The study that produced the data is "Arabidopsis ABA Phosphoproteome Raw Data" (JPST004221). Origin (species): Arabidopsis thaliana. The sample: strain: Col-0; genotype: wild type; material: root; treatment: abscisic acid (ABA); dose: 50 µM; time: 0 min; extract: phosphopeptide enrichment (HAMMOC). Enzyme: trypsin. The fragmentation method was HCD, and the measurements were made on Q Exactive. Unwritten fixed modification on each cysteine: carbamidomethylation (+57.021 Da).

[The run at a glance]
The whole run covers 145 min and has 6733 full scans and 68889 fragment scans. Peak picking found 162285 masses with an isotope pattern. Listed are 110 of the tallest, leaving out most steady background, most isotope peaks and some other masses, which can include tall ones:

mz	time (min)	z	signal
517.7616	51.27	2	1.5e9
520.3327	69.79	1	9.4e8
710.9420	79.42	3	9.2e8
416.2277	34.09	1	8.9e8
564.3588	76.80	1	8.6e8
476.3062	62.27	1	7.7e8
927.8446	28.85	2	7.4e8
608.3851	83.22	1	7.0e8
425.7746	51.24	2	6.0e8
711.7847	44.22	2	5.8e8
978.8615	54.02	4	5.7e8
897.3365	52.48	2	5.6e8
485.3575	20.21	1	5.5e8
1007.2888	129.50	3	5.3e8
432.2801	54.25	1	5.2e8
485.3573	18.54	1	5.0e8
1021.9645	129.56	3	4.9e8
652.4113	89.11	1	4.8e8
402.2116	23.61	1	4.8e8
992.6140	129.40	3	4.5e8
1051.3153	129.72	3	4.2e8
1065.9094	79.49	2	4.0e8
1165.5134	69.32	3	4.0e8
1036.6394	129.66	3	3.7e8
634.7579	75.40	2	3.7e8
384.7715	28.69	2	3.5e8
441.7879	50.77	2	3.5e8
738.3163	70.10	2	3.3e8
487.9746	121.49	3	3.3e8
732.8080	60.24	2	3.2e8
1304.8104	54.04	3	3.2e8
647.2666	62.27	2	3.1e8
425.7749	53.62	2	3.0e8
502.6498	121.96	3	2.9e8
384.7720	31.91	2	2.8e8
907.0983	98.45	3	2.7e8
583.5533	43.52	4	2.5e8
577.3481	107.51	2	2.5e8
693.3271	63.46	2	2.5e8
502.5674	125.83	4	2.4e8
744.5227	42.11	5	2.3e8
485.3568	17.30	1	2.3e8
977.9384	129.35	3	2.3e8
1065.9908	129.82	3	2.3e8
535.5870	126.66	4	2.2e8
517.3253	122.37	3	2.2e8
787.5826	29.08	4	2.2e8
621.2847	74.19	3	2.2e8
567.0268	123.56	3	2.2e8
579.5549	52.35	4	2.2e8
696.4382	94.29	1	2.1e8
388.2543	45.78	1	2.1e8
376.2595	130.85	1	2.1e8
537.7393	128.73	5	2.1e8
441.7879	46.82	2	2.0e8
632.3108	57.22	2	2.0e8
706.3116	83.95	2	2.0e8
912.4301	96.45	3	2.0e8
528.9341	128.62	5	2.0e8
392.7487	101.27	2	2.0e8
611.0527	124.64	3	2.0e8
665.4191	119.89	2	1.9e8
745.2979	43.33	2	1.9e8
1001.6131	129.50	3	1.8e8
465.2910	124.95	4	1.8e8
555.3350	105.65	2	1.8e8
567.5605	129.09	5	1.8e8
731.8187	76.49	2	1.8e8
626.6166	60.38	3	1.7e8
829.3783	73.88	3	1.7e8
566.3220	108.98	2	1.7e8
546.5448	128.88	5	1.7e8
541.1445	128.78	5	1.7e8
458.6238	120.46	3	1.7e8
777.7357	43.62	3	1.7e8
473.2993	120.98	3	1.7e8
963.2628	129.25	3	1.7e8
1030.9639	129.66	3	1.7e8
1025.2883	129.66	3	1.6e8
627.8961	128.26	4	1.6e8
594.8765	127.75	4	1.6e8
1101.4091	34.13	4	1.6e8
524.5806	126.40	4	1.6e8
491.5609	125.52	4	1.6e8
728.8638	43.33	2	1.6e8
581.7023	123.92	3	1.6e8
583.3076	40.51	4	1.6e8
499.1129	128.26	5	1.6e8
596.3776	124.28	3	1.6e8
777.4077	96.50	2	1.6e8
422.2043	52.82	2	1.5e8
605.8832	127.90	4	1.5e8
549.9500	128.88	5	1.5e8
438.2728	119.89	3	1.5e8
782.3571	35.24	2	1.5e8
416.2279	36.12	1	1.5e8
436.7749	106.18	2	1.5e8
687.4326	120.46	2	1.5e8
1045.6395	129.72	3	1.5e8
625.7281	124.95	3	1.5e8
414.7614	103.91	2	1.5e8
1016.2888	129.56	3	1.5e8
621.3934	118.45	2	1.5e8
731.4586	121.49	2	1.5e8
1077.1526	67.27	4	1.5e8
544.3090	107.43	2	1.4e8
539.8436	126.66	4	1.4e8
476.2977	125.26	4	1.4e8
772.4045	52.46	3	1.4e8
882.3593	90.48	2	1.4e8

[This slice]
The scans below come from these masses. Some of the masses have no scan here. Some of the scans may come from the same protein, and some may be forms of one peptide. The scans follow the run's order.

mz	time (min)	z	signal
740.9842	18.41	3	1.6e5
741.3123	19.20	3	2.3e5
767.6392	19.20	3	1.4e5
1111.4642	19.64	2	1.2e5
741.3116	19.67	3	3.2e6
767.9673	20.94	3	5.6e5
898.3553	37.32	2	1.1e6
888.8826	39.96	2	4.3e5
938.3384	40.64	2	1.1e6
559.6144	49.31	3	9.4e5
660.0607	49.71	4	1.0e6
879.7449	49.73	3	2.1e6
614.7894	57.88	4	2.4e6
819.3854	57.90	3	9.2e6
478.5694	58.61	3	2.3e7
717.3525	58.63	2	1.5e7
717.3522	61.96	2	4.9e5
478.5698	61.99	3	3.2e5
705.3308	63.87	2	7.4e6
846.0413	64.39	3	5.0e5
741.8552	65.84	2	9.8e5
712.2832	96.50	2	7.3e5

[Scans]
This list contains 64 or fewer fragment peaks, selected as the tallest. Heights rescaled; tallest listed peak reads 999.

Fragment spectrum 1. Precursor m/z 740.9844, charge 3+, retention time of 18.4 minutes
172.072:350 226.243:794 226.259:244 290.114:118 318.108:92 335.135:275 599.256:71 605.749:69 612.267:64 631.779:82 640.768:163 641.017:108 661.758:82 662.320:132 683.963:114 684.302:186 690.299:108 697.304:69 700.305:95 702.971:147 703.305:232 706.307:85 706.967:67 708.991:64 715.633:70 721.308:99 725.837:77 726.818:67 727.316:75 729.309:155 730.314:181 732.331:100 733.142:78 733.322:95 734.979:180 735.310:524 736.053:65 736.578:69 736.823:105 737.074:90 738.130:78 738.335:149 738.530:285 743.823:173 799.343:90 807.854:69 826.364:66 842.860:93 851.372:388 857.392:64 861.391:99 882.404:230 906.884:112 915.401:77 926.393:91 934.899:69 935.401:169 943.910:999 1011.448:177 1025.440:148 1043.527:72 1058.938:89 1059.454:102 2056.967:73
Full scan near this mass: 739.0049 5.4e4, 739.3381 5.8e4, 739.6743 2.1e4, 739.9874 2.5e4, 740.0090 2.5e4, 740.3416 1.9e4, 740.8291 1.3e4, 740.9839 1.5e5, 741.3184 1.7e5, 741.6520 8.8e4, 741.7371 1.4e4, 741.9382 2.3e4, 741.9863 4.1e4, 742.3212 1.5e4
Best match: NGYGQSQSHNHEGYGQSQSR
Posterior probability: 0.99
From: Filaggrin-like protein (PARCL, Q9C7W1)
Matched peaks: [(172.072, "b2"), (318.108, "b3-NH3"), (335.135, "b3"), (605.749, "b11^2"), (631.779, "y11^2"), (661.758, "b12-NH3^2"), (662.320, "y6"), (683.963, "y18^3"), (684.302, "y18^3 isotope"), (700.305, "y12^2"), (702.971, "y19^3"), (703.305, "y19^3 isotope"), (734.979, "precursor-H2O^3"), (735.310, "b7"), (743.823, "y13^2"), (799.343, "y14-NH3^2"), (807.854, "y14^2"), (842.860, "y15-NH3^2"), (851.372, "y15^2"), (882.404, "y8"), (906.884, "y16-NH3^2"), (915.401, "y16^2"), (934.899, "y17-H2O^2"), (935.401, "y17-NH3^2"), (943.910, "y17^2"), (1011.448, "y9"), (1025.440, "y18^2")]

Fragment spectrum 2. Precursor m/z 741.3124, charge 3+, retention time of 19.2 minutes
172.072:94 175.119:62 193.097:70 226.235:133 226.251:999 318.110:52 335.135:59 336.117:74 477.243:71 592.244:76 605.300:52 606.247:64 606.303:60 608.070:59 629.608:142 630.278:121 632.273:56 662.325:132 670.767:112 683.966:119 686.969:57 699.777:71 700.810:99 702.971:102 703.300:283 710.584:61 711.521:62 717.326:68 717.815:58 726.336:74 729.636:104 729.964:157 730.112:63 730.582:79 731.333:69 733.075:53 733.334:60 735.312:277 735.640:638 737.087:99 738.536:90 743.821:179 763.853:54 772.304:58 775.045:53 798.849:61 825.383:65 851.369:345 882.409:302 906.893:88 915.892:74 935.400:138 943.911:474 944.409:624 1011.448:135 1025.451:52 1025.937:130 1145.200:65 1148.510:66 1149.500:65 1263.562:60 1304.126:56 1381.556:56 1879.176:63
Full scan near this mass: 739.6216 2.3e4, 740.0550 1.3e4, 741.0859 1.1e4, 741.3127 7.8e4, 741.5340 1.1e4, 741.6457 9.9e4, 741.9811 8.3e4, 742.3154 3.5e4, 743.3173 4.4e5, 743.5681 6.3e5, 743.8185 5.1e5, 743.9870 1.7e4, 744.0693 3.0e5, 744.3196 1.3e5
Best match: NGYGQSQSHN[+0.9840]HEGYGQSQSR
Posterior probability: 0.50
Runners-up: NGYGQ[+0.9840]SQSHNHEGYGQSQSR, 0.40; N[+0.9840]GYGQSQSHNHEGYGQSQSR, 0.05
Positional isomers that this scan does not fully resolve.
From: Filaggrin-like protein (PARCL, Q9C7W1)
Matched peaks for the leading candidate: [(172.072, "b2"), (175.119, "y1"), (318.110, "b3-NH3"), (335.135, "b3"), (477.243, "y4"), (605.300, "y5"), (606.247, "b11^2"), (632.273, "y11^2"), (662.325, "y6"), (670.767, "b12^2"), (700.810, "y12^2"), (703.300, "y19^3"), (735.312, "b7"), (735.640, "precursor-NH3^3"), (772.304, "b14-NH3^2"), (825.383, "y7"), (882.409, "y8"), (906.893, "y16-H2O^2"), (915.892, "y16^2"), (935.400, "y17-H2O^2"), (944.409, "y17^2"), (1011.448, "y9"), (1025.937, "y18^2"), (1148.510, "y10")]

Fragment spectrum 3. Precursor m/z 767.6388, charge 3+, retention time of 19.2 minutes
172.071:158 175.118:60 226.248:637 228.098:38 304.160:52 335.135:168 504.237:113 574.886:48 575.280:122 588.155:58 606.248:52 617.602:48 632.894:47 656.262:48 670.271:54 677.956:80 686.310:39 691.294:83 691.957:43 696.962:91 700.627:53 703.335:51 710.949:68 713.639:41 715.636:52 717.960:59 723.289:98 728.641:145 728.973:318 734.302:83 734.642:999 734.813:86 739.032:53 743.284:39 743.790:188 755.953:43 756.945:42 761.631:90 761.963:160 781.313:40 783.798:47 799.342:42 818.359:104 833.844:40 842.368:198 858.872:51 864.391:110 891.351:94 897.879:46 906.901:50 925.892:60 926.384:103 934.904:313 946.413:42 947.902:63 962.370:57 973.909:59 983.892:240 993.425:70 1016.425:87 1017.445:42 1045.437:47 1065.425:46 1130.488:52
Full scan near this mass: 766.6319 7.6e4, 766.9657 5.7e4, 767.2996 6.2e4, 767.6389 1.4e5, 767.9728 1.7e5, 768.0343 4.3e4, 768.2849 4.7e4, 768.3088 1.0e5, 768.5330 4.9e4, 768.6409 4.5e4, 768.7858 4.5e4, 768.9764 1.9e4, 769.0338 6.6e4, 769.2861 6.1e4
Against scan 1, the neutral mass is about 79.96 Da heavier. The peaks in common include that scan's b2 and b3. Moved by the same mass, divided by the ion's charge: scan 1's y8 to 962.370, y15^2 to 891.351, y17^2 to 983.892, y18^2 to 1065.425.
Best match: NGYGQSQSHNHEGYGQS[+79.9663]QSR
Posterior probability: 0.50
Runners-up: NGYGQSQSHNHEGYGQSQS[+79.9663]R, 0.40
Positional isomers that this scan does not fully resolve.
From: Filaggrin-like protein (PARCL, Q9C7W1)
Matched peaks for the leading candidate: [(172.071, "b2"), (175.118, "y1"), (335.135, "b3"), (656.262, "y17^3"), (670.271, "b12^2"), (734.813, "y13-H3PO4^2"), (761.631, "precursor-H2O^3"), (761.963, "precursor-NH3^3"), (842.368, "y15-H3PO4^2"), (864.391, "y8-H3PO4"), (891.351, "y15^2"), (934.904, "y17-H3PO4^2"), (962.370, "y8"), (983.892, "y17^2"), (1016.425, "y18-H3PO4^2"), (1065.425, "y18^2"), (1130.488, "y10-H3PO4")]

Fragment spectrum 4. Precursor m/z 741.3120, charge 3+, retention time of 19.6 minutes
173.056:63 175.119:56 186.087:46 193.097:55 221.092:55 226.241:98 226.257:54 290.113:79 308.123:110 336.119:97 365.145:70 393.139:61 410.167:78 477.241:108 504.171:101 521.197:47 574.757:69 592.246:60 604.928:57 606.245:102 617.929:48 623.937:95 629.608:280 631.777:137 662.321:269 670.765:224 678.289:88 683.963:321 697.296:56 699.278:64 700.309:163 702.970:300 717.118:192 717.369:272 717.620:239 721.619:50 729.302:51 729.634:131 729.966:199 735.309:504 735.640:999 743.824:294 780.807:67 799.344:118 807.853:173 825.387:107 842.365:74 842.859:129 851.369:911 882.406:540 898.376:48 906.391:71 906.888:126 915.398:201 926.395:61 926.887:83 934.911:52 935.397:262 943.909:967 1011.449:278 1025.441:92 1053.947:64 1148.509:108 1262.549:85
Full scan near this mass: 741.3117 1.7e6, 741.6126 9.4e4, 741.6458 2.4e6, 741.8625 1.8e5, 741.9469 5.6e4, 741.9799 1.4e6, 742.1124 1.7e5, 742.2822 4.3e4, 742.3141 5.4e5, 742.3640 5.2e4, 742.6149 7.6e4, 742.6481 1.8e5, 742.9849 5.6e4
Relative to scan 1, the neutral mass is about 0.98 Da heavier. Recurring here: scan 1's y13^2, y14^2, y15^2, y16^2, y17^2, y18^2, y18^3 and y19^3. Moved by the same mass, divided by the ion's charge: scan 1's b2 to 173.056, b3 to 336.119, b11^2 to 606.245.
Best match: N[+0.9840]GYGQSQSHNHEGYGQSQSR
Posterior probability: 0.98
From: Filaggrin-like protein (PARCL, Q9C7W1)
Matched peaks: [(173.056, "b2"), (175.119, "y1"), (186.087, "int. GQ"), (193.097, "int. GY-CO"), (221.092, "int. GY"), (308.123, "a3"), (336.119, "b3"), (365.145, "a4"), (393.139, "b4"), (477.241, "y4"), (504.171, "b5-NH3"), (521.197, "b5"), (574.757, "y10^2"), (606.245, "b11^2"), (629.608, "y17^3"), (631.777, "y11^2"), (662.321, "y6"), (670.765, "b12^2"), (683.963, "y18^3"), (699.278, "b13^2"), (700.309, "y12^2"), (702.970, "y19^3"), (735.309, "precursor-H2O^3"), (735.640, "precursor-NH3^3"), (743.824, "y13^2"), (780.807, "b14^2"), (799.344, "y14-NH3^2"), (807.853, "y14^2"), (825.387, "y7"), (842.365, "y15-H2O^2"), (842.859, "y15-NH3^2"), (851.369, "y15^2"), (882.406, "y8"), (906.391, "y16-H2O^2"), (906.888, "y16-NH3^2"), (915.398, "y16^2"), (934.911, "y17-H2O^2"), (935.397, "y17-NH3^2"), (943.909, "y17^2"), (1011.449, "y9"), (1025.441, "y18^2"), (1053.947, "y19^2"), (1148.509, "y10"), (1262.549, "y11")]

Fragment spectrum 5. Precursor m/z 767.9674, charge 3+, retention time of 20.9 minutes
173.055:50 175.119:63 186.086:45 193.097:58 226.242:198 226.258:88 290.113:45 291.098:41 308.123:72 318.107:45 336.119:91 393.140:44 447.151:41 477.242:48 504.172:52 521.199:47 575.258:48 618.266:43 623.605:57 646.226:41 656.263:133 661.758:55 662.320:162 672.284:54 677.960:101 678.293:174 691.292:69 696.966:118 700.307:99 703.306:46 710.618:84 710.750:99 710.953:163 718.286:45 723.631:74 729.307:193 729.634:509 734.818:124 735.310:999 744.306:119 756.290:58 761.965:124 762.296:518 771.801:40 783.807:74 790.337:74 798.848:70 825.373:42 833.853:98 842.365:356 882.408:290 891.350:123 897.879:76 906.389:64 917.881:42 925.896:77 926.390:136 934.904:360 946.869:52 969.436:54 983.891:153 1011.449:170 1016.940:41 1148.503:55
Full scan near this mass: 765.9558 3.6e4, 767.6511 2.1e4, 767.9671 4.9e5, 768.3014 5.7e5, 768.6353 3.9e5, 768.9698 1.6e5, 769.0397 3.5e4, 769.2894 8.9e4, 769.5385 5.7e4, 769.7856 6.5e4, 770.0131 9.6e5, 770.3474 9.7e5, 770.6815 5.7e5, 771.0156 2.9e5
Compared with scan 4, this peptide measures about 79.97 Da heavier. The peaks in common include that scan's b5, y1, y4, y6, y8, y9, y10 and y12^2. Moved by the same mass, divided by the ion's charge: that scan's b11^2 to 646.226, b12^2 to 710.750, y13^2 to 783.807, y15^2 to 891.350, y17^2 to 983.891.
Best match: N[+0.9840]GYGQSQS[+79.9663]HNHEGYGQSQSR
Posterior probability: 0.90
From: Filaggrin-like protein (PARCL, Q9C7W1)
Matched peaks: [(173.055, "b2"), (175.119, "y1"), (186.086, "int. GQ"), (308.123, "a3"), (318.107, "b3-H2O"), (336.119, "b3"), (393.140, "b4"), (477.242, "y4"), (504.172, "b5-NH3"), (521.199, "b5"), (646.226, "b11^2"), (656.263, "y17^3"), (661.758, "b12-H3PO4^2"), (662.320, "y6"), (700.307, "y12^2"), (710.618, "y18^3"), (710.750, "b12^2"), (710.953, "y18^3 isotope"), (734.818, "y13-H3PO4^2"), (735.310, "precursor-H3PO4^3"), (761.965, "precursor-H2O^3"), (762.296, "precursor-NH3^3"), (771.801, "b14-H3PO4^2"), (783.807, "y13^2"), (798.848, "y14-H3PO4^2"), (842.365, "y15-H3PO4^2"), (882.408, "y8"), (891.350, "y15^2"), (906.389, "y16-H3PO4^2"), (934.904, "y17-H3PO4^2"), (946.869, "y16-NH3^2"), (983.891, "y17^2"), (1011.449, "y9"), (1148.503, "y10")]

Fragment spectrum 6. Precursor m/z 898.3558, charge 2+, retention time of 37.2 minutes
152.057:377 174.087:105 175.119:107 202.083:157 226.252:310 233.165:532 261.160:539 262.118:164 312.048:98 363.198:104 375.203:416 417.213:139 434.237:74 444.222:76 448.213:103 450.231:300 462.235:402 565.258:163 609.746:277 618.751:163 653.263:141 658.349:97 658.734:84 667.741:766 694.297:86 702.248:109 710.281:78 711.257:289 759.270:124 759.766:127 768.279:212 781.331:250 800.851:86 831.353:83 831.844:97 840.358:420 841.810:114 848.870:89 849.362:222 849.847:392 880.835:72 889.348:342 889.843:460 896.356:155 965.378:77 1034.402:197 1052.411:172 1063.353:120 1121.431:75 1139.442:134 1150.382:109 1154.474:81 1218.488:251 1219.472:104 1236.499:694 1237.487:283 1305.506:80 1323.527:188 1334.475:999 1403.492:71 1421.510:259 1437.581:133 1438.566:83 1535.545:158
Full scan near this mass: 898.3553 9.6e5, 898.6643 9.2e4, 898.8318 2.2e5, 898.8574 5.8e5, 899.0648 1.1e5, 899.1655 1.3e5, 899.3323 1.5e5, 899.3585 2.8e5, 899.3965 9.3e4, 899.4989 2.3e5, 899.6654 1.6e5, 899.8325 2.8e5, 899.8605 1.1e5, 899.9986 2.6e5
Best match: IFNSPSSS[+79.9663]DSEDSSTR
Posterior probability: 0.98
From: Gb|AAF19572.1 (Q9FF64)
Matched peaks: [(174.087, "int. NS-CO"), (175.119, "y1"), (202.083, "int. NS"), (233.165, "a2"), (261.160, "b2"), (262.118, "int. FN"), (363.198, "y3"), (375.203, "b3"), (434.237, "a4"), (444.222, "b4-H2O"), (450.231, "y4"), (462.235, "b4"), (565.258, "y5"), (618.751, "y12-H3PO4^2"), (658.734, "y12-H2O^2"), (667.741, "y12^2"), (694.297, "y6"), (702.248, "y13-H2O^2"), (711.257, "y13^2"), (759.270, "y14-H2O^2"), (759.766, "y14-NH3^2"), (768.279, "y14^2"), (781.331, "y7"), (841.810, "y15^2"), (849.362, "precursor-H3PO4^2"), (889.348, "precursor-H2O^2"), (889.843, "precursor-NH3^2"), (896.356, "y8"), (965.378, "y9-H3PO4"), (1052.411, "y10-H3PO4"), (1063.353, "y9"), (1139.442, "y11-H3PO4"), (1150.382, "y10"), (1236.499, "y12-H3PO4"), (1323.527, "y13-H3PO4"), (1334.475, "y12"), (1403.492, "y13-H2O"), (1421.510, "y13"), (1437.581, "y14-H3PO4"), (1535.545, "y14")]

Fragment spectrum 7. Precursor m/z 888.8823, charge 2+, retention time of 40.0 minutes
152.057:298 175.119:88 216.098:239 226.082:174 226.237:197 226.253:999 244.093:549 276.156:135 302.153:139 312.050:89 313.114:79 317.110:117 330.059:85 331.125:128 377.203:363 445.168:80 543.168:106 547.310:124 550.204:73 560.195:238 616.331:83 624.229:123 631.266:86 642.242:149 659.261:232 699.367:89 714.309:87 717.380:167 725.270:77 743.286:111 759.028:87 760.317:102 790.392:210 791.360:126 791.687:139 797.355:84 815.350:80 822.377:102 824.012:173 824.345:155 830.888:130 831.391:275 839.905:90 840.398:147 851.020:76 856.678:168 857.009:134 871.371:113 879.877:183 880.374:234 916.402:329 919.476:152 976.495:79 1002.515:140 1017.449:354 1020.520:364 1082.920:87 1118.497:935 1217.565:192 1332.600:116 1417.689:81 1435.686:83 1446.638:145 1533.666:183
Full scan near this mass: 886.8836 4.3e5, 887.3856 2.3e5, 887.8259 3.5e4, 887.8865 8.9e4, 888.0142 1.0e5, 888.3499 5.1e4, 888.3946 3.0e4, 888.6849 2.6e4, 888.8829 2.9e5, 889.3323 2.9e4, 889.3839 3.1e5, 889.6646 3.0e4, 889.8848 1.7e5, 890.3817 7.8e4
Best match: NESNDVTTTTS[+79.9663]GITEK
Posterior probability: 0.98
From: Cyclic dof factor 2 (CDF2, Q93ZL5)
Matched peaks: [(216.098, "a2"), (226.082, "b2-H2O"), (244.093, "b2"), (276.156, "y2"), (313.114, "b3-H2O"), (317.110, "int. SND"), (331.125, "b3"), (377.203, "y3"), (445.168, "b4"), (543.168, "b5-NH3"), (547.310, "y5"), (560.195, "b5"), (616.331, "y6-H3PO4"), (631.266, "a6"), (642.242, "b6-NH3"), (659.261, "b6"), (714.309, "y6"), (717.380, "y7-H3PO4"), (743.286, "b7-NH3"), (760.317, "b7"), (815.350, "y7"), (879.877, "precursor-H2O^2"), (880.374, "precursor-NH3^2"), (916.402, "y8"), (919.476, "y9-H3PO4"), (1017.449, "y9"), (1020.520, "y10-H3PO4"), (1118.497, "y10"), (1217.565, "y11"), (1332.600, "y12"), (1435.686, "y14-H3PO4"), (1446.638, "y13"), (1533.666, "y14")]

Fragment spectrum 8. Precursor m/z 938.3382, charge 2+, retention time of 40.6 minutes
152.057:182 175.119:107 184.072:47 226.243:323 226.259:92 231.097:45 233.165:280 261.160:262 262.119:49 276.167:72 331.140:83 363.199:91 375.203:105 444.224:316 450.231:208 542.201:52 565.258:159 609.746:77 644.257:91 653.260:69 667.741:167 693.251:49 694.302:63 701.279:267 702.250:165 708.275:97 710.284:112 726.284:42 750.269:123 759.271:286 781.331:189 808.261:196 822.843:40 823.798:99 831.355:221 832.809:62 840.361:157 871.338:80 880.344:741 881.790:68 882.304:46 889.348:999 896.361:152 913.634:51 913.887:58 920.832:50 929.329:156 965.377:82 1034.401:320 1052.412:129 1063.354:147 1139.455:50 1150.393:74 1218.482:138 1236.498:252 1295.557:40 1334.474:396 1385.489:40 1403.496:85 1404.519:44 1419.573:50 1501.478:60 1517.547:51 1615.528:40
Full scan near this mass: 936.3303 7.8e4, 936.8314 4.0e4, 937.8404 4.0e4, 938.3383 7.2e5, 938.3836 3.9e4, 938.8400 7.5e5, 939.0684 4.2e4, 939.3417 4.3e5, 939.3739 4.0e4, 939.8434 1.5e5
Relative to scan 6, this peptide measures about 79.96 Da heavier. Shared peaks include scan 6's y5, y6, y7, y8, y9, y10, y12 and y12^2. Shifted by that mass, divided by the ion's charge: scan 6's b4 to 542.201, y13 to 1501.478, y14 to 1615.528, y14^2 to 808.261, y15^2 to 881.790.
Best match: IFNS[+79.9663]PSSS[+79.9663]DSEDSSTR
Posterior probability: 0.95
From: Gb|AAF19572.1 (Q9FF64)
Matched peaks: [(175.119, "y1"), (233.165, "a2"), (261.160, "b2"), (262.119, "int. FN"), (276.167, "y2"), (363.199, "y3"), (375.203, "b3"), (444.224, "b4-H3PO4"), (450.231, "y4"), (542.201, "b4"), (565.258, "y5"), (667.741, "y12^2"), (694.302, "y6"), (702.250, "y13-H3PO4^2"), (708.275, "b6-H2O"), (726.284, "b6"), (759.271, "y14-H3PO4^2"), (781.331, "y7"), (808.261, "y14^2"), (832.809, "y15-H3PO4^2"), (881.790, "y15^2"), (889.348, "precursor-H3PO4^2"), (896.361, "y8"), (929.329, "precursor-H2O^2"), (965.377, "y9-H3PO4"), (1052.412, "y10-H3PO4"), (1063.354, "y9"), (1139.455, "y11-H3PO4"), (1150.393, "y10"), (1236.498, "y12-H3PO4"), (1334.474, "y12"), (1403.496, "y13-H3PO4"), (1501.478, "y13"), (1517.547, "y14-H3PO4"), (1615.528, "y14")]

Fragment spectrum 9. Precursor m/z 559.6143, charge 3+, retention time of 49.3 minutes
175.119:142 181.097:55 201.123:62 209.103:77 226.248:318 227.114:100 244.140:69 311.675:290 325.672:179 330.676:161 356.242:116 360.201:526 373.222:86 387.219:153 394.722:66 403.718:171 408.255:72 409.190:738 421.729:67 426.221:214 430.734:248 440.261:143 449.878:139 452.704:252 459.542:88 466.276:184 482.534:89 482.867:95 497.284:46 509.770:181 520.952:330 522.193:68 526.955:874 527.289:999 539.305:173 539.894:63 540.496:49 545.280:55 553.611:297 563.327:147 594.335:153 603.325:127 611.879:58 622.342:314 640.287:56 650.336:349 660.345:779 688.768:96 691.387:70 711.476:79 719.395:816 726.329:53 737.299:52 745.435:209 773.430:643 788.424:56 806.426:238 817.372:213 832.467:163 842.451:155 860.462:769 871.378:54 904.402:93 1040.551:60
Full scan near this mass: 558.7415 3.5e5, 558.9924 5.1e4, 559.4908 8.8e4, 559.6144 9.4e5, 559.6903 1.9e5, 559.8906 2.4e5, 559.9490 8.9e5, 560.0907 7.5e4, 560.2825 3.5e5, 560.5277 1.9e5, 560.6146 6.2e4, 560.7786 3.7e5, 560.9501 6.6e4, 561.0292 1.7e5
Best match: SRPVYGLSPT[+79.9663]LNHR
Posterior probability: 0.99
From: Filaggrin-like protein (PARCL, Q9C7W1)
Matched peaks: [(175.119, "y1"), (201.123, "int. LS"), (227.114, "b2-NH3"), (244.140, "b2"), (311.675, "y5-H3PO4^2"), (330.676, "b6^2"), (360.201, "y6-H3PO4^2"), (387.219, "b7^2"), (403.718, "y7-H3PO4^2"), (409.190, "y6^2"), (421.729, "b8-H2O^2"), (426.221, "y3"), (430.734, "b8^2"), (440.261, "b4"), (452.704, "y7^2"), (526.955, "precursor-H3PO4^3"), (527.289, "precursor-H3PO4^3 isotope"), (539.305, "y4"), (553.611, "precursor-H2O^3"), (603.325, "b5"), (622.342, "y5-H3PO4"), (660.345, "b6"), (719.395, "y6-H3PO4"), (745.435, "a7"), (773.430, "b7"), (806.426, "y7-H3PO4"), (817.372, "y6"), (832.467, "a8"), (842.451, "b8-H2O"), (860.462, "b8"), (904.402, "y7"), (1040.551, "b10-H3PO4")]

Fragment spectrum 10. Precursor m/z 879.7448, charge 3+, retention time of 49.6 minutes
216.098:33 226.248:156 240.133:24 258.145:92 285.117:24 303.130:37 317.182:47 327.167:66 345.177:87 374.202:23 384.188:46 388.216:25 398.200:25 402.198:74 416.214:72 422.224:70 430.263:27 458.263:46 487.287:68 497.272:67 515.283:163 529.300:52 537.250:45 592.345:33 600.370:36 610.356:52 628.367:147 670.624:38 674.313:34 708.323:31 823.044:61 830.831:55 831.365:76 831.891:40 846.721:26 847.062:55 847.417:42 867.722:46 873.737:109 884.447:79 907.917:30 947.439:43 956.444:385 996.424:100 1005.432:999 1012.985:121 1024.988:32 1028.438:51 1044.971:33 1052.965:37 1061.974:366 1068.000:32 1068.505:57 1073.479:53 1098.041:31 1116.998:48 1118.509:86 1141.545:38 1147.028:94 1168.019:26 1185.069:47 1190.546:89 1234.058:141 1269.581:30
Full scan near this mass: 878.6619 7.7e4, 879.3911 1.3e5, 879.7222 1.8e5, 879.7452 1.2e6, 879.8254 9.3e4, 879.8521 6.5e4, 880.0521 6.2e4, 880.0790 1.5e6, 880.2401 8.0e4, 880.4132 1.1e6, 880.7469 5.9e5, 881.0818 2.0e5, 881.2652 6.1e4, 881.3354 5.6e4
Best match: VASSGILPSSGSGSDRQS[+79.9663]PLHDSTSK
Posterior probability: 0.55
Runners-up: VASSGILPSSGSGS[+79.9663]DRQSPLHDSTSK, 0.10; VASSGILPSS[+79.9663]GSGSDRQSPLHDSTSK, 0.10; VASSGILPSSGS[+79.9663]GSDRQSPLHDSTSK, 0.10
Positional isomers that this scan does not fully resolve.
From: Uncharacterized protein (AN1_LOCUS10104, A0A654EZE2)
Matched peaks for the leading candidate: [(240.133, "b3-H2O"), (258.145, "b3"), (303.130, "int. ASSG"), (317.182, "y3-H2O"), (327.167, "b4-H2O"), (345.177, "b4"), (374.202, "a5"), (384.188, "b5-H2O"), (402.198, "b5"), (422.224, "y4"), (487.287, "a6"), (497.272, "b6-H2O"), (515.283, "b6"), (537.250, "y5"), (600.370, "a7"), (610.356, "b7-H2O"), (628.367, "b7"), (674.313, "y6"), (823.044, "y24^3"), (846.721, "y25^3"), (847.062, "y25^3 isotope"), (873.737, "precursor-H2O^3"), (884.447, "y8"), (907.917, "y18-H3PO4^2"), (956.444, "y19-H3PO4^2"), (996.424, "y19-H2O^2"), (1005.432, "y19^2"), (1012.985, "y20-H3PO4^2"), (1052.965, "y20-H2O^2"), (1061.974, "y20^2"), (1098.041, "y22-H3PO4^2"), (1118.509, "y21^2"), (1141.545, "y23-H3PO4^2"), (1147.028, "y22^2"), (1185.069, "y24-H3PO4^2"), (1190.546, "y23^2"), (1234.058, "y24^2"), (1269.581, "y25^2")]

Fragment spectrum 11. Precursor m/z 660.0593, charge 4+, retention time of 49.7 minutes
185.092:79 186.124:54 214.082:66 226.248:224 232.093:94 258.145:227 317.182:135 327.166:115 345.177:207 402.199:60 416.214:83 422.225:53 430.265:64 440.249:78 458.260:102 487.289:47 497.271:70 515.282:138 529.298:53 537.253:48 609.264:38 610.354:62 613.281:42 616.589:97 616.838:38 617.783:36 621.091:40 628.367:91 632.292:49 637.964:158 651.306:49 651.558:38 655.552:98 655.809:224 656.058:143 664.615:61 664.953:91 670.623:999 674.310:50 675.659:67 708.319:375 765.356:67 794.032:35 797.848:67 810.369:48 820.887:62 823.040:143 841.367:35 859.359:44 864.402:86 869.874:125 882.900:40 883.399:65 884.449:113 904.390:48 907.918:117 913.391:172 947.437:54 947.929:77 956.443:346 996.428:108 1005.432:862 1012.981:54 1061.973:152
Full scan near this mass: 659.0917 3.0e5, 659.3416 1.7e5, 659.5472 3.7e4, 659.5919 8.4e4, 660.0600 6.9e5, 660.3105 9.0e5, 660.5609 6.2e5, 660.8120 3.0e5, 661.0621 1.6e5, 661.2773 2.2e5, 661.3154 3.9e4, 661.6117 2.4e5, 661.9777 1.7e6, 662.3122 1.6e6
Best match: VASSGILPSSGSGSDRQS[+79.9663]PLHDSTSK
Posterior probability: 0.80
Runners-up: VASSGILPSSGSGS[+79.9663]DRQSPLHDSTSK, 0.15
Positional isomers that this scan does not fully resolve.
From: Uncharacterized protein (AN1_LOCUS10104, A0A654EZE2)
Matched peaks for the leading candidate: [(185.092, "int. PS"), (214.082, "int. SSG-H2O"), (232.093, "int. SSG"), (258.145, "b3"), (317.182, "y3-H2O"), (327.166, "b4-H2O"), (345.177, "b4"), (402.199, "b5"), (422.225, "y4"), (487.289, "a6"), (497.271, "b6-H2O"), (515.282, "b6"), (537.253, "y5"), (609.264, "y17^3"), (610.354, "b7-H2O"), (628.367, "b7"), (651.306, "int. PLHDST"), (655.552, "precursor-H2O^4"), (655.809, "precursor-NH3^4"), (656.058, "precursor-NH3^4 isotope"), (670.623, "y19^3"), (674.310, "y6"), (708.319, "y20^3"), (794.032, "y23^3"), (797.848, "y14^2"), (820.887, "y16-H3PO4^2"), (823.040, "y24^3"), (841.367, "y15^2"), (864.402, "y17-H3PO4^2"), (869.874, "y16^2"), (884.449, "y8"), (904.390, "y17-H2O^2"), (907.918, "y18-H3PO4^2"), (913.391, "y17^2"), (956.443, "y19-H3PO4^2"), (996.428, "y19-H2O^2"), (1005.432, "y19^2"), (1012.981, "y20-H3PO4^2"), (1061.973, "y20^2")]

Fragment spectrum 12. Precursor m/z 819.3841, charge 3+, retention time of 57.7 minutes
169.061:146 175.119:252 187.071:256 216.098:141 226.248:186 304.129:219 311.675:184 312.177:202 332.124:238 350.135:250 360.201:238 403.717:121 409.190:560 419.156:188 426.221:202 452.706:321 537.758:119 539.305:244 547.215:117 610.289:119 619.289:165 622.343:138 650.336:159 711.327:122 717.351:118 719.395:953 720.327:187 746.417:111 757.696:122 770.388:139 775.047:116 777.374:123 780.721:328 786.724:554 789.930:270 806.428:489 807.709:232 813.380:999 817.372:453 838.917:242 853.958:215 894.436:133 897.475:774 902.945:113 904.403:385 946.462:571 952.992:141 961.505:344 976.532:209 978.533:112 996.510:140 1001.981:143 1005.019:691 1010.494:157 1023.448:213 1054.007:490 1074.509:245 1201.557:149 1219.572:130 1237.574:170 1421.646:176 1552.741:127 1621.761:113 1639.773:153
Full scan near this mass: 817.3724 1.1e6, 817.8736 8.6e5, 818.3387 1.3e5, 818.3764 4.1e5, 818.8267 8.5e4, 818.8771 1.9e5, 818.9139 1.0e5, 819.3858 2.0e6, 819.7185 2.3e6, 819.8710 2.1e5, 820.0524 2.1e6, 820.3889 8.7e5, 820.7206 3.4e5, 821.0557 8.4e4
Against scan 9, this peptide measures about 779.31 Da heavier. Recurring here: scan 9's y1, y3, y4, y6, y6^2, y7 and y7^2. Shifted by that mass: scan 9's b2 to 1023.448 (b9 here), b4 to 1219.572 (b11 here), b7 to 1552.741 (b14 here), b8 to 1639.773 (b15 here).
Best match: EGYSQSQSRPVYGLSPT[+79.9663]LNHR
Posterior probability: 0.99
From: Filaggrin-like protein (PARCL, Q9C7W1)
Matched peaks: [(169.061, "b2-H2O"), (175.119, "y1"), (187.071, "b2"), (216.098, "int. SQ"), (311.675, "y5-H3PO4^2"), (312.177, "y2"), (332.124, "b3-H2O"), (350.135, "b3"), (360.201, "y6-H3PO4^2"), (403.717, "y7-H3PO4^2"), (409.190, "y6^2"), (419.156, "b4-H2O"), (426.221, "y3"), (452.706, "y7^2"), (537.758, "y9^2"), (539.305, "y4"), (547.215, "b5-H2O"), (610.289, "b11^2"), (619.289, "y10^2"), (622.343, "y5-H3PO4"), (711.327, "b13-H2O^2"), (717.351, "y12^2"), (719.395, "y6-H3PO4"), (746.417, "y13-H3PO4^2"), (786.724, "precursor-H3PO4^3"), (789.930, "y14-H3PO4^2"), (806.428, "y7-H3PO4"), (813.380, "precursor-H2O^3"), (817.372, "y6"), (838.917, "y14^2"), (853.958, "y15-H3PO4^2"), (894.436, "y15-NH3^2"), (897.475, "y16-H3PO4^2"), (902.945, "y15^2"), (904.403, "y7"), (946.462, "y16^2"), (961.505, "y17-H3PO4^2"), (976.532, "y9-H3PO4"), (1001.981, "y17-NH3^2"), (1005.019, "y18-H3PO4^2"), (1010.494, "y17^2"), (1023.448, "b9"), (1054.007, "y18^2"), (1074.509, "y9"), (1201.557, "b11-H2O"), (1219.572, "b11"), (1237.574, "y10"), (1421.646, "b13-H2O"), (1552.741, "b14"), (1621.761, "b15-H2O"), (1639.773, "b15")]

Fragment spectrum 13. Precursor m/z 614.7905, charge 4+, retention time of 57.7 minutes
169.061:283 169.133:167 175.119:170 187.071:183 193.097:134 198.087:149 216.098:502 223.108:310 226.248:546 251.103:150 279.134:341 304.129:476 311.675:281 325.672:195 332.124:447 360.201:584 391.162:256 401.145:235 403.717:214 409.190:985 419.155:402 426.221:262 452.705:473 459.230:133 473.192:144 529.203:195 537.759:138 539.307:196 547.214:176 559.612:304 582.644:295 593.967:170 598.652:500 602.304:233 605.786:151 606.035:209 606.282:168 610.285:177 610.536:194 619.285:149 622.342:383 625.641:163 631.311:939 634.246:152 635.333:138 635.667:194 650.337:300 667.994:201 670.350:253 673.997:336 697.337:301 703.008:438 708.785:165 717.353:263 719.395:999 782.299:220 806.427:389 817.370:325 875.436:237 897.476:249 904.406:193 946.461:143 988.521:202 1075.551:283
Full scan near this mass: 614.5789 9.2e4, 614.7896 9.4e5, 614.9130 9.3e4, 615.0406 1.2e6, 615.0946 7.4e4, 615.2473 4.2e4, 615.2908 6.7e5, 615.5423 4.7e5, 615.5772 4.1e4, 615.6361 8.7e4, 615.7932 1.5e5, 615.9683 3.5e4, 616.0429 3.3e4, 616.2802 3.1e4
The same neutral mass as scan 12, in a different charge state and at about the same time. The peaks in common include that scan's y6, y6^2, y7, y7^2, y9^2, y10^2, y12^2 and y16^2.
Best match: EGYSQSQSRPVYGLSPT[+79.9663]LNHR
Posterior probability: 0.99
From: Filaggrin-like protein (PARCL, Q9C7W1)
Matched peaks: [(169.061, "b2-H2O"), (175.119, "y1"), (187.071, "b2"), (198.087, "int. SQ-H2O"), (216.098, "int. SQ"), (223.108, "int. YS-CO"), (251.103, "int. YS"), (311.675, "y5-H3PO4^2"), (332.124, "b3-H2O"), (360.201, "y6-H3PO4^2"), (403.717, "y7-H3PO4^2"), (409.190, "y6^2"), (419.155, "b4-H2O"), (426.221, "y3"), (452.705, "y7^2"), (459.230, "int. SQSR"), (537.759, "y9^2"), (539.307, "y4"), (547.214, "b5-H2O"), (559.612, "y14^3"), (602.304, "y15^3"), (610.285, "b11^2"), (610.536, "precursor-NH3^4"), (619.285, "y10^2"), (622.342, "y5-H3PO4"), (631.311, "y16^3"), (634.246, "b6-H2O"), (673.997, "y17^3"), (703.008, "y18^3"), (717.353, "y12^2"), (719.395, "y6-H3PO4"), (806.427, "y7-H3PO4"), (817.370, "y6"), (897.476, "y16-H3PO4^2"), (904.406, "y7"), (946.461, "y16^2")]

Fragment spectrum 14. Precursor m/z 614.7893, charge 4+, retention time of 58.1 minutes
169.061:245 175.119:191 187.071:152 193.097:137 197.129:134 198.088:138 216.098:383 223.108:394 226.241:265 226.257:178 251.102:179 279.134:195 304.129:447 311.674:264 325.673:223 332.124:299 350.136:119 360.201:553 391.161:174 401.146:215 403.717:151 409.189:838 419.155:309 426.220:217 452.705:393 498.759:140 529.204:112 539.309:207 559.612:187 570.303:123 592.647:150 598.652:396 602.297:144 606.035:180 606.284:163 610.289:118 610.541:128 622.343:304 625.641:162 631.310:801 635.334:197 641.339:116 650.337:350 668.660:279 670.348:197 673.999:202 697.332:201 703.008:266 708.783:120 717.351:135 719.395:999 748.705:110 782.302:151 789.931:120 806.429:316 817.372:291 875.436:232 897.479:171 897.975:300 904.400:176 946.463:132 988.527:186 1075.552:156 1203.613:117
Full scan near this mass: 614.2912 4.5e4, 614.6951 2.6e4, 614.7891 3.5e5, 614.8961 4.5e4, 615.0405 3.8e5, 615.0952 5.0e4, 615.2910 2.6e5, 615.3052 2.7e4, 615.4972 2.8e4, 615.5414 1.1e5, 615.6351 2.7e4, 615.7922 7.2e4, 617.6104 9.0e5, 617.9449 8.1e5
Same neutral mass as scan 12, at another charge and at about the same time. Recurring here: that scan's y3, y4, y6, y6^2, y7, y7^2, y12^2 and y16^2.
Best match: EGYSQSQSRPVYGLSPT[+79.9663]LNHR
Posterior probability: 0.99
From: Filaggrin-like protein (PARCL, Q9C7W1)
Matched peaks: [(169.061, "b2-H2O"), (175.119, "y1"), (187.071, "b2"), (197.129, "int. PV"), (198.088, "int. SQ-H2O"), (216.098, "int. SQ"), (223.108, "int. YS-CO"), (251.102, "int. YS"), (311.674, "y5-H3PO4^2"), (332.124, "b3-H2O"), (350.136, "b3"), (360.201, "y6-H3PO4^2"), (403.717, "y7-H3PO4^2"), (409.189, "y6^2"), (419.155, "b4-H2O"), (426.220, "y3"), (452.705, "y7^2"), (539.309, "y4"), (559.612, "y14^3"), (570.303, "y10-H3PO4^2"), (602.297, "y15^3"), (610.289, "b11^2"), (622.343, "y5-H3PO4"), (631.310, "y16^3"), (673.999, "y17^3"), (703.008, "y18^3"), (717.351, "y12^2"), (719.395, "y6-H3PO4"), (789.931, "y14-H3PO4^2"), (806.429, "y7-H3PO4"), (817.372, "y6"), (897.479, "y16-H3PO4^2"), (897.975, "y16-H3PO4^2 isotope"), (904.400, "y7"), (946.463, "y16^2")]

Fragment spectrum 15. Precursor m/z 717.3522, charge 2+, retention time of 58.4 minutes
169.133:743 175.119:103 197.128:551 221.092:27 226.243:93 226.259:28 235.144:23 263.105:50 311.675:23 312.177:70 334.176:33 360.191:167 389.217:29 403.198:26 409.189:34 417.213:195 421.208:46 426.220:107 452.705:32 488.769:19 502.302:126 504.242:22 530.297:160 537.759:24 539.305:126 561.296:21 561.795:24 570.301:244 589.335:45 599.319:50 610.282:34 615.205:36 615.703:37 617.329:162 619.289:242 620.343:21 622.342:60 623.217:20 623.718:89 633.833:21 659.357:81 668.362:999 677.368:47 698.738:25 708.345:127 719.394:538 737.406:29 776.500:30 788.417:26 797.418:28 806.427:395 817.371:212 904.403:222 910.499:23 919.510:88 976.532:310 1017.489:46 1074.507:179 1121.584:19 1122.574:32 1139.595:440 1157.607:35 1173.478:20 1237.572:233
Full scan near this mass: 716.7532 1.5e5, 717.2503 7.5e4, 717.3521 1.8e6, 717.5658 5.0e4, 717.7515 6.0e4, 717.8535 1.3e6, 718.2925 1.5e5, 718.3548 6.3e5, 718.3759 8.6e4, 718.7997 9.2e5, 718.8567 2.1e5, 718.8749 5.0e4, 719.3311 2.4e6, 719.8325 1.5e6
Relative to scan 9, this peptide measures about 243.13 Da lighter. The peaks in common include scan 9's y1, y3, y4, y6, y6^2, y7 and y7^2. Moved by the same mass: that scan's b4 to 197.128 (b2 here), b5 to 360.191 (b3 here), b6 to 417.213 (b4 here), b7 to 530.297 (b5 here), b8 to 617.329 (b6 here).
Best match: PVYGLSPT[+79.9663]LNHR
Posterior probability: 0.99
From: Filaggrin-like protein (PARCL, Q9C7W1)
Matched peaks: [(169.133, "a2"), (175.119, "y1"), (197.128, "b2"), (221.092, "int. YG"), (312.177, "y2"), (334.176, "int. YGL"), (360.191, "b3"), (389.217, "a4"), (409.189, "y6^2"), (417.213, "b4"), (421.208, "int. YGLS"), (426.220, "y3"), (452.705, "y7^2"), (488.769, "y9-H3PO4^2"), (502.302, "a5"), (530.297, "b5"), (537.759, "y9^2"), (539.305, "y4"), (570.301, "y10-H3PO4^2"), (589.335, "a6"), (599.319, "b6-H2O"), (610.282, "y10-H2O^2"), (617.329, "b6"), (619.289, "y10^2"), (622.342, "y5-H3PO4"), (668.362, "precursor-H3PO4^2"), (708.345, "precursor-H2O^2"), (719.394, "y6-H3PO4"), (797.418, "b8-H3PO4"), (806.427, "y7-H3PO4"), (817.371, "y6"), (904.403, "y7"), (910.499, "b9-H3PO4"), (919.510, "y8-H3PO4"), (976.532, "y9-H3PO4"), (1017.489, "y8"), (1074.507, "y9"), (1139.595, "y10-H3PO4"), (1237.572, "y10")]

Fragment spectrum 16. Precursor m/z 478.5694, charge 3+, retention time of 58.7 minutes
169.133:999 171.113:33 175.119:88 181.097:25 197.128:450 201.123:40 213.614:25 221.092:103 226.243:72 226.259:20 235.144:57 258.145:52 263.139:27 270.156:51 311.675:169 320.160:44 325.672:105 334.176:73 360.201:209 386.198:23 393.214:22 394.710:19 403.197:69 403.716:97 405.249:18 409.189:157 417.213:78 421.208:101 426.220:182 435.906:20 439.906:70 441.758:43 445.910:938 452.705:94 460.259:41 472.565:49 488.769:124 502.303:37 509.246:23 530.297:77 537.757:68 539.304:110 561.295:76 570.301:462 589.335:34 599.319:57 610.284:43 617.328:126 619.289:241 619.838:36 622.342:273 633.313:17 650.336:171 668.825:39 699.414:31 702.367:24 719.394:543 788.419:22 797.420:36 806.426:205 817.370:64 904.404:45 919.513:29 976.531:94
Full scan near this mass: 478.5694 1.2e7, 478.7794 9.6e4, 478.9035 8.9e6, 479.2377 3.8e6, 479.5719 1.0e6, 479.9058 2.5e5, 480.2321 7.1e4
The same neutral mass as scan 15, in a different charge state and at about the same time. The peaks in common include scan 15's y3, y4, y6, y6^2, y7, y7^2, y9^2 and y10^2.
Best match: PVYGLSPT[+79.9663]LNHR
Posterior probability: 0.99
From: Filaggrin-like protein (PARCL, Q9C7W1)
Matched peaks: [(169.133, "a2"), (171.113, "int. GL"), (175.119, "y1"), (197.128, "b2"), (201.123, "int. LS"), (213.614, "y3^2"), (221.092, "int. YG"), (235.144, "int. VY-CO"), (258.145, "int. GLS"), (263.139, "int. VY"), (270.156, "y4^2"), (311.675, "y5-H3PO4^2"), (320.160, "int. VYG"), (334.176, "int. YGL"), (360.201, "y6-H3PO4^2"), (403.716, "y7-H3PO4^2"), (409.189, "y6^2"), (417.213, "b4"), (421.208, "int. YGLS"), (426.220, "y3"), (445.910, "precursor-H3PO4^3"), (452.705, "y7^2"), (460.259, "y8-H3PO4^2"), (472.565, "precursor-H2O^3"), (488.769, "y9-H3PO4^2"), (502.303, "a5"), (509.246, "y8^2"), (530.297, "b5"), (537.757, "y9^2"), (539.304, "y4"), (570.301, "y10-H3PO4^2"), (589.335, "a6"), (599.319, "b6-H2O"), (610.284, "y10-H2O^2"), (617.328, "b6"), (619.289, "y10^2"), (619.838, "y11-H3PO4^2"), (622.342, "y5-H3PO4"), (668.825, "y11^2"), (719.394, "y6-H3PO4"), (797.420, "b8-H3PO4"), (806.426, "y7-H3PO4"), (817.370, "y6"), (904.404, "y7"), (919.513, "y8-H3PO4"), (976.531, "y9-H3PO4")]

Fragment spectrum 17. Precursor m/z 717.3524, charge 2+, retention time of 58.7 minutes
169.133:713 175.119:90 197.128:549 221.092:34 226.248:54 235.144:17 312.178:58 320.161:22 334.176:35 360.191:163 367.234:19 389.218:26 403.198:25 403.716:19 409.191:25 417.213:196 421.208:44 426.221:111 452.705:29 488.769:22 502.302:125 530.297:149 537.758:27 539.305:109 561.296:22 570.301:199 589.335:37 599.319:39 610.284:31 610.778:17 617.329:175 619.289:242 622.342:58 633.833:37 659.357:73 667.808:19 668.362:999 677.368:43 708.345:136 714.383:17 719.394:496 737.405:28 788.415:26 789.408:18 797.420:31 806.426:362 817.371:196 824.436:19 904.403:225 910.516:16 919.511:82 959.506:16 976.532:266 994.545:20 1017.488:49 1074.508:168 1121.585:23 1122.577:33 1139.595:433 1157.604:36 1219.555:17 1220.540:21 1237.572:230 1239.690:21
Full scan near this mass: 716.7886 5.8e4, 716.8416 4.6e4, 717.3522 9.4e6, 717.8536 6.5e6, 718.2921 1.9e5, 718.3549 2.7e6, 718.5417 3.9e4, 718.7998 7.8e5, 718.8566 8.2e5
The same precursor as scan 15 and at about the same time. Recurring here: that scan's y6^2, y7, y7^2, y8, y9, y9^2, y10 and y10^2.
Best match: PVYGLSPT[+79.9663]LNHR
Posterior probability: 0.99
From: Filaggrin-like protein (PARCL, Q9C7W1)
Matched peaks: [(169.133, "a2"), (175.119, "y1"), (197.128, "b2"), (221.092, "int. YG"), (312.178, "y2"), (320.161, "int. VYG"), (334.176, "int. YGL"), (360.191, "b3"), (389.218, "a4"), (403.716, "y7-H3PO4^2"), (409.191, "y6^2"), (417.213, "b4"), (421.208, "int. YGLS"), (426.221, "y3"), (452.705, "y7^2"), (488.769, "y9-H3PO4^2"), (502.302, "a5"), (530.297, "b5"), (537.758, "y9^2"), (539.305, "y4"), (570.301, "y10-H3PO4^2"), (589.335, "a6"), (599.319, "b6-H2O"), (610.284, "y10-H2O^2"), (610.778, "y10-NH3^2"), (617.329, "b6"), (619.289, "y10^2"), (622.342, "y5-H3PO4"), (668.362, "precursor-H3PO4^2"), (708.345, "precursor-H2O^2"), (714.383, "b7"), (719.394, "y6-H3PO4"), (797.420, "b8-H3PO4"), (806.426, "y7-H3PO4"), (817.371, "y6"), (904.403, "y7"), (919.511, "y8-H3PO4"), (976.532, "y9-H3PO4"), (1017.488, "y8"), (1074.508, "y9"), (1139.595, "y10-H3PO4"), (1219.555, "y10-H2O"), (1220.540, "y10-NH3"), (1237.572, "y10")]

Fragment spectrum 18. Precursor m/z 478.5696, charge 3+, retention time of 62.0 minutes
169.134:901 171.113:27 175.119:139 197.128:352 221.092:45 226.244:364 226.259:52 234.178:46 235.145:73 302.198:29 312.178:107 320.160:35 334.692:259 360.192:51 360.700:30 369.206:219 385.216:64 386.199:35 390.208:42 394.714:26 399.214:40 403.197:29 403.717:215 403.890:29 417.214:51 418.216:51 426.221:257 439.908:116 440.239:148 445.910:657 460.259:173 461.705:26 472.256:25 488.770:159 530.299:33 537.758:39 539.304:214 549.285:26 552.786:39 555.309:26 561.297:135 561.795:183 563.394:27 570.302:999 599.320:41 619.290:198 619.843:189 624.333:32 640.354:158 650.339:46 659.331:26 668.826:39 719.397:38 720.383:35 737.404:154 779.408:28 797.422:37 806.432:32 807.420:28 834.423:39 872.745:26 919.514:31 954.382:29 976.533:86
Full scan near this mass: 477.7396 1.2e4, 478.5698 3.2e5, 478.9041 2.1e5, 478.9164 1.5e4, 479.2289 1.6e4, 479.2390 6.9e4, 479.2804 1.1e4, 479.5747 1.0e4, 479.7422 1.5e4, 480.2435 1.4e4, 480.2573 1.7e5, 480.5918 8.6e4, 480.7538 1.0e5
Same precursor as scan 16, but 3 min later. A modification may sit on another residue here, which would move the fragments between the two sites. Recurring here: that scan's b4, b5, y1, y3, y4, y9^2, y10^2 and y11^2.
Best match: PVYGLS[+79.9663]PTLNHR
Posterior probability: 0.99
From: Filaggrin-like protein (PARCL, Q9C7W1)
Matched peaks: [(169.134, "a2"), (171.113, "int. GL"), (175.119, "y1"), (197.128, "b2"), (221.092, "int. YG"), (312.178, "y2"), (320.160, "int. VYG"), (360.192, "b3"), (369.206, "y6^2"), (403.717, "y7-H3PO4^2"), (417.214, "b4"), (426.221, "y3"), (445.910, "precursor-H3PO4^3"), (460.259, "y8-H3PO4^2"), (488.770, "y9-H3PO4^2"), (530.299, "b5"), (537.758, "y9^2"), (539.304, "y4"), (570.302, "y10-H3PO4^2"), (599.320, "b6-H3PO4"), (619.290, "y10^2"), (640.354, "y5"), (668.826, "y11^2"), (719.397, "y6-H2O"), (720.383, "y6-NH3"), (737.404, "y6"), (797.422, "b8-H3PO4"), (806.432, "y7-H3PO4"), (919.514, "y8-H3PO4"), (976.533, "y9-H3PO4")]

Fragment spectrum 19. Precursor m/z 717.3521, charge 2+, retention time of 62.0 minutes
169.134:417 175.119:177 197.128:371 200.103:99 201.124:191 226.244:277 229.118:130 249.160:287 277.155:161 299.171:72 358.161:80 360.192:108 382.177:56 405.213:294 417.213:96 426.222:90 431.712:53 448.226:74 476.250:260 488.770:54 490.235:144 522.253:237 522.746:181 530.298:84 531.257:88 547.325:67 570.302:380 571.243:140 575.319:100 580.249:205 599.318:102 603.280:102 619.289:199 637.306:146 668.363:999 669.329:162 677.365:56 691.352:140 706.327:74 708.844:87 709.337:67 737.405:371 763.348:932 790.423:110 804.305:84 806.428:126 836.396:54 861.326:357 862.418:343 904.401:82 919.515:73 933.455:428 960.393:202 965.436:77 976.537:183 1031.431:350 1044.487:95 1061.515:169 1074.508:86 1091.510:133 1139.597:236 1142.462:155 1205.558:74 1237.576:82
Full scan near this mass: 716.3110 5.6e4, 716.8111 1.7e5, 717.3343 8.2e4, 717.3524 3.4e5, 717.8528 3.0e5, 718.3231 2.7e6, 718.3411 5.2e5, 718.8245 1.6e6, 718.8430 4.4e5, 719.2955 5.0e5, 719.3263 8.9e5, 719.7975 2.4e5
The same precursor as scan 15, but 4 min later. A modification may sit on another residue here, which would move the fragments between the two sites. Recurring here: that scan's b4, b5, y1, y3, y7, y9, y10 and y10^2.
Best match: PVYGLS[+79.9663]PTLNHR
Posterior probability: 0.99
From: Filaggrin-like protein (PARCL, Q9C7W1)
Matched peaks: [(169.134, "a2"), (175.119, "y1"), (197.128, "b2"), (360.192, "b3"), (417.213, "b4"), (426.222, "y3"), (488.770, "y9-H3PO4^2"), (530.298, "b5"), (570.302, "y10-H3PO4^2"), (599.318, "b6-H3PO4"), (619.289, "y10^2"), (668.363, "precursor-H3PO4^2"), (708.844, "precursor-NH3^2"), (737.405, "y6"), (806.428, "y7-H3PO4"), (904.401, "y7"), (919.515, "y8-H3PO4"), (976.537, "y9-H3PO4"), (1074.508, "y9"), (1139.597, "y10-H3PO4"), (1237.576, "y10")]

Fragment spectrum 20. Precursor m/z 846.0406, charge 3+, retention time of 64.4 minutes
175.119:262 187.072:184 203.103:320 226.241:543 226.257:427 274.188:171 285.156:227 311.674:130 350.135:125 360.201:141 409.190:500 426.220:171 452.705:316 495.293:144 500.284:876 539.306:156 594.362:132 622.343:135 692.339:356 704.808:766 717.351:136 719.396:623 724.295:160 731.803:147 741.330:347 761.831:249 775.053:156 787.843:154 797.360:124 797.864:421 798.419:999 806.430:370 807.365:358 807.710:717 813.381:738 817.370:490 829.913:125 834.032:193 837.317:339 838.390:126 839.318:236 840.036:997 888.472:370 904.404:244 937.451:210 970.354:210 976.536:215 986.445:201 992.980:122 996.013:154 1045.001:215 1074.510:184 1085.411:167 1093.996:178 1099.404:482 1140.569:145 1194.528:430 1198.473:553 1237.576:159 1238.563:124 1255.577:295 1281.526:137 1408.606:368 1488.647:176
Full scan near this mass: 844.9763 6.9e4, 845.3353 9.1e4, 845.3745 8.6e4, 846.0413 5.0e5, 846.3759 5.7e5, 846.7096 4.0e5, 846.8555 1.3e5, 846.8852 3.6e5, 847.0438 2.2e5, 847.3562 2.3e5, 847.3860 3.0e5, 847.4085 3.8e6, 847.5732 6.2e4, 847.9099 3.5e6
Against scan 13, the neutral mass is about 79.97 Da heavier. The peaks in common include scan 13's y1, y3, y4, y6, y6^2, y7, y7^2 and y12^2. Moved by the same mass, divided by the ion's charge: scan 13's y16^2 to 986.445.
Best match: EGYSQSQS[+79.9663]RPVYGLSPT[+79.9663]LNHR
Posterior probability: 0.90
Runners-up: EGYSQS[+79.9663]QSRPVYGLSPT[+79.9663]LNHR, 0.10
Positional isomers that this scan does not fully resolve.
From: Filaggrin-like protein (PARCL, Q9C7W1)
Matched peaks for the leading candidate: [(175.119, "y1"), (187.072, "b2"), (311.674, "y5-H3PO4^2"), (350.135, "b3"), (360.201, "y6-H3PO4^2"), (409.190, "y6^2"), (426.220, "y3"), (452.705, "y7^2"), (539.306, "y4"), (622.343, "y5-H3PO4"), (717.351, "y12^2"), (719.396, "y6-H3PO4"), (731.803, "b12^2"), (806.430, "y7-H3PO4"), (813.381, "precursor-H3PO4^3"), (817.370, "y6"), (829.913, "y14-H3PO4^2"), (840.036, "precursor-H2O^3"), (904.404, "y7"), (937.451, "y16-H3PO4^2"), (976.536, "y9-H3PO4"), (986.445, "y16^2"), (1045.001, "y18-H3PO4^2"), (1074.510, "y9"), (1085.411, "b9-H2O"), (1093.996, "y18^2"), (1237.576, "y10"), (1281.526, "b11-H2O")]

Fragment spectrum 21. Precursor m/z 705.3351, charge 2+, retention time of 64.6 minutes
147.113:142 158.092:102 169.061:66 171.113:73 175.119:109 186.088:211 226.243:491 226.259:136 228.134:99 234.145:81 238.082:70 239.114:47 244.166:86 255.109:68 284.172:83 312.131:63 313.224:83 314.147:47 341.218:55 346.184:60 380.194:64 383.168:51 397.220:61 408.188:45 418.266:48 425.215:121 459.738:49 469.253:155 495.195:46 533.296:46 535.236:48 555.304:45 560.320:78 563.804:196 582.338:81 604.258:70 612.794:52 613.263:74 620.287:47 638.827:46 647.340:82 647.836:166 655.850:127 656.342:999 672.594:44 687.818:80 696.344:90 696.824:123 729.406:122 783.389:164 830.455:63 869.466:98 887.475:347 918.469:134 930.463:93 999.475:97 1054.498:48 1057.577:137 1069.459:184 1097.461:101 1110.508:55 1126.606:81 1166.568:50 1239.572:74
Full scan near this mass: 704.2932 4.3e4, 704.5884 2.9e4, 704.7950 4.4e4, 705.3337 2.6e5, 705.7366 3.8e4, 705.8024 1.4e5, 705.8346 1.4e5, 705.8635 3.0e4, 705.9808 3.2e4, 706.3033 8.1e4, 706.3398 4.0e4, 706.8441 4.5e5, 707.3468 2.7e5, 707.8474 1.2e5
Best match: GQS[+79.9663]GLGTFLGQHK
Posterior probability: 0.99
From: Filaggrin-like protein (PARCL, Q9C7W1)
Matched peaks: [(147.113, "y1"), (158.092, "a2"), (169.061, "b2-NH3"), (171.113, "int. GL"), (186.088, "b2"), (228.134, "int. GLG"), (255.109, "b3-H3PO4"), (284.172, "y2"), (312.131, "b4-H3PO4"), (425.215, "b5-H3PO4"), (469.253, "y4"), (563.804, "y11-H3PO4^2"), (582.338, "y5"), (612.794, "y11^2"), (656.342, "precursor-H3PO4^2"), (696.824, "precursor-NH3^2"), (729.406, "y6"), (830.455, "y7"), (869.466, "y8-H2O"), (887.475, "y8"), (1057.577, "y10"), (1126.606, "y11-H3PO4")]

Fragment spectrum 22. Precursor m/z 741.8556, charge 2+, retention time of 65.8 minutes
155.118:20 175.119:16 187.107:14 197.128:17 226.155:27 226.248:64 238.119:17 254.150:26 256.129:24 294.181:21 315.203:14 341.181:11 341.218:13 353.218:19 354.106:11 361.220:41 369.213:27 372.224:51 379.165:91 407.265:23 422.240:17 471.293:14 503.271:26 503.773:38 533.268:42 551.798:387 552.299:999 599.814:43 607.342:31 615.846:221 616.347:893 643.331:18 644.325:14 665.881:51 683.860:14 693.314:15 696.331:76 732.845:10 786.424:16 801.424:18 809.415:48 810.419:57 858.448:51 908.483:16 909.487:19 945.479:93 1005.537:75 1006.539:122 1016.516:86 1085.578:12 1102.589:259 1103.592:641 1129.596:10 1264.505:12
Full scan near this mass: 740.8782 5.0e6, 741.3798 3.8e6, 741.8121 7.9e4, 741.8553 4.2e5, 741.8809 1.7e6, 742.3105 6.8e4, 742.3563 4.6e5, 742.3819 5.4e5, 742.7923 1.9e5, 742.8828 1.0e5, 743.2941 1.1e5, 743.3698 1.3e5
Best match: VSS[+79.9663]IASGGSWVGPAK
Posterior probability: 0.90
From: Uncharacterized protein (AN1_LOCUS10104, A0A654EZE2)
Matched peaks: [(187.107, "b2"), (256.129, "b3-H3PO4"), (315.203, "y3"), (354.106, "b3"), (369.213, "b4-H3PO4"), (372.224, "y4"), (471.293, "y5"), (599.814, "y13-H3PO4^2"), (643.331, "y14-H3PO4^2"), (732.845, "precursor-H2O^2"), (801.424, "y8"), (858.448, "y9"), (945.479, "y10"), (1016.516, "y11"), (1129.596, "y12")]

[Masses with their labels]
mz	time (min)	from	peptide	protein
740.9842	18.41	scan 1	NGYGQSQSHNHEGYGQSQSR	PARCL
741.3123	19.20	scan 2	NGYGQSQSHN[+0.9840]HEGYGQSQSR (site uncertain)	PARCL
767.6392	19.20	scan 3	NGYGQSQSHNHEGYGQS[+79.9663]QSR (site uncertain)	PARCL
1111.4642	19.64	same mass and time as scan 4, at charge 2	N[+0.9840]GYGQSQSHNHEGYGQSQSR	PARCL
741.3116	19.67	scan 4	N[+0.9840]GYGQSQSHNHEGYGQSQSR	PARCL
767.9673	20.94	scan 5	N[+0.9840]GYGQSQS[+79.9663]HNHEGYGQSQSR	PARCL
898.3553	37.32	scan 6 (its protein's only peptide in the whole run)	IFNSPSSS[+79.9663]DSEDSSTR	Gb|AAF19572.1 (Q9FF64) (rests on one peptide)
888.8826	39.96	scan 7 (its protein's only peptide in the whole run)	NESNDVTTTTS[+79.9663]GITEK	CDF2 (rests on one peptide)
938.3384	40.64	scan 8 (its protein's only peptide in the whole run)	IFNS[+79.9663]PSSS[+79.9663]DSEDSSTR	Gb|AAF19572.1 (Q9FF64) (rests on one peptide)
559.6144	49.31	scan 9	SRPVYGLSPT[+79.9663]LNHR	PARCL
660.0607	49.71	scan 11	VASSGILPSSGSGSDRQS[+79.9663]PLHDSTSK (site uncertain)	Uncharacterized protein (A0A654EZE2)
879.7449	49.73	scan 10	VASSGILPSSGSGSDRQS[+79.9663]PLHDSTSK (site uncertain)	Uncharacterized protein (A0A654EZE2)
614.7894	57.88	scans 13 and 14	EGYSQSQSRPVYGLSPT[+79.9663]LNHR	PARCL
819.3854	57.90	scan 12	EGYSQSQSRPVYGLSPT[+79.9663]LNHR	PARCL
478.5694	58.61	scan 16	PVYGLSPT[+79.9663]LNHR	PARCL
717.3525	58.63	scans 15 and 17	PVYGLSPT[+79.9663]LNHR	PARCL
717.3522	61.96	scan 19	PVYGLS[+79.9663]PTLNHR	PARCL
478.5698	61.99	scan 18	PVYGLS[+79.9663]PTLNHR	PARCL
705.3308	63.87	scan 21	GQS[+79.9663]GLGTFLGQHK	PARCL
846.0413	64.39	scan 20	EGYSQSQS[+79.9663]RPVYGLSPT[+79.9663]LNHR (site uncertain)	PARCL
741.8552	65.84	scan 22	VSS[+79.9663]IASGGSWVGPAK	Uncharacterized protein (A0A654EZE2)
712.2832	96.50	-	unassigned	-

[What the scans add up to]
- Scans 1, 2, 3, 4, 5, 9, 12, 13, 14, 15, 16, 17, 18, 19, 20 and 21: 5 peptides of Filaggrin-like protein (PARCL, Q9C7W1). These scans cover residues 20-39, 56-76 and 94-106 of its 178 residues.
- Scans 10, 11 and 22: 2 peptides of Uncharacterized protein (AN1_LOCUS10104, A0A654EZE2). These scans cover residues 280-294 and 505-530 of its 976 residues.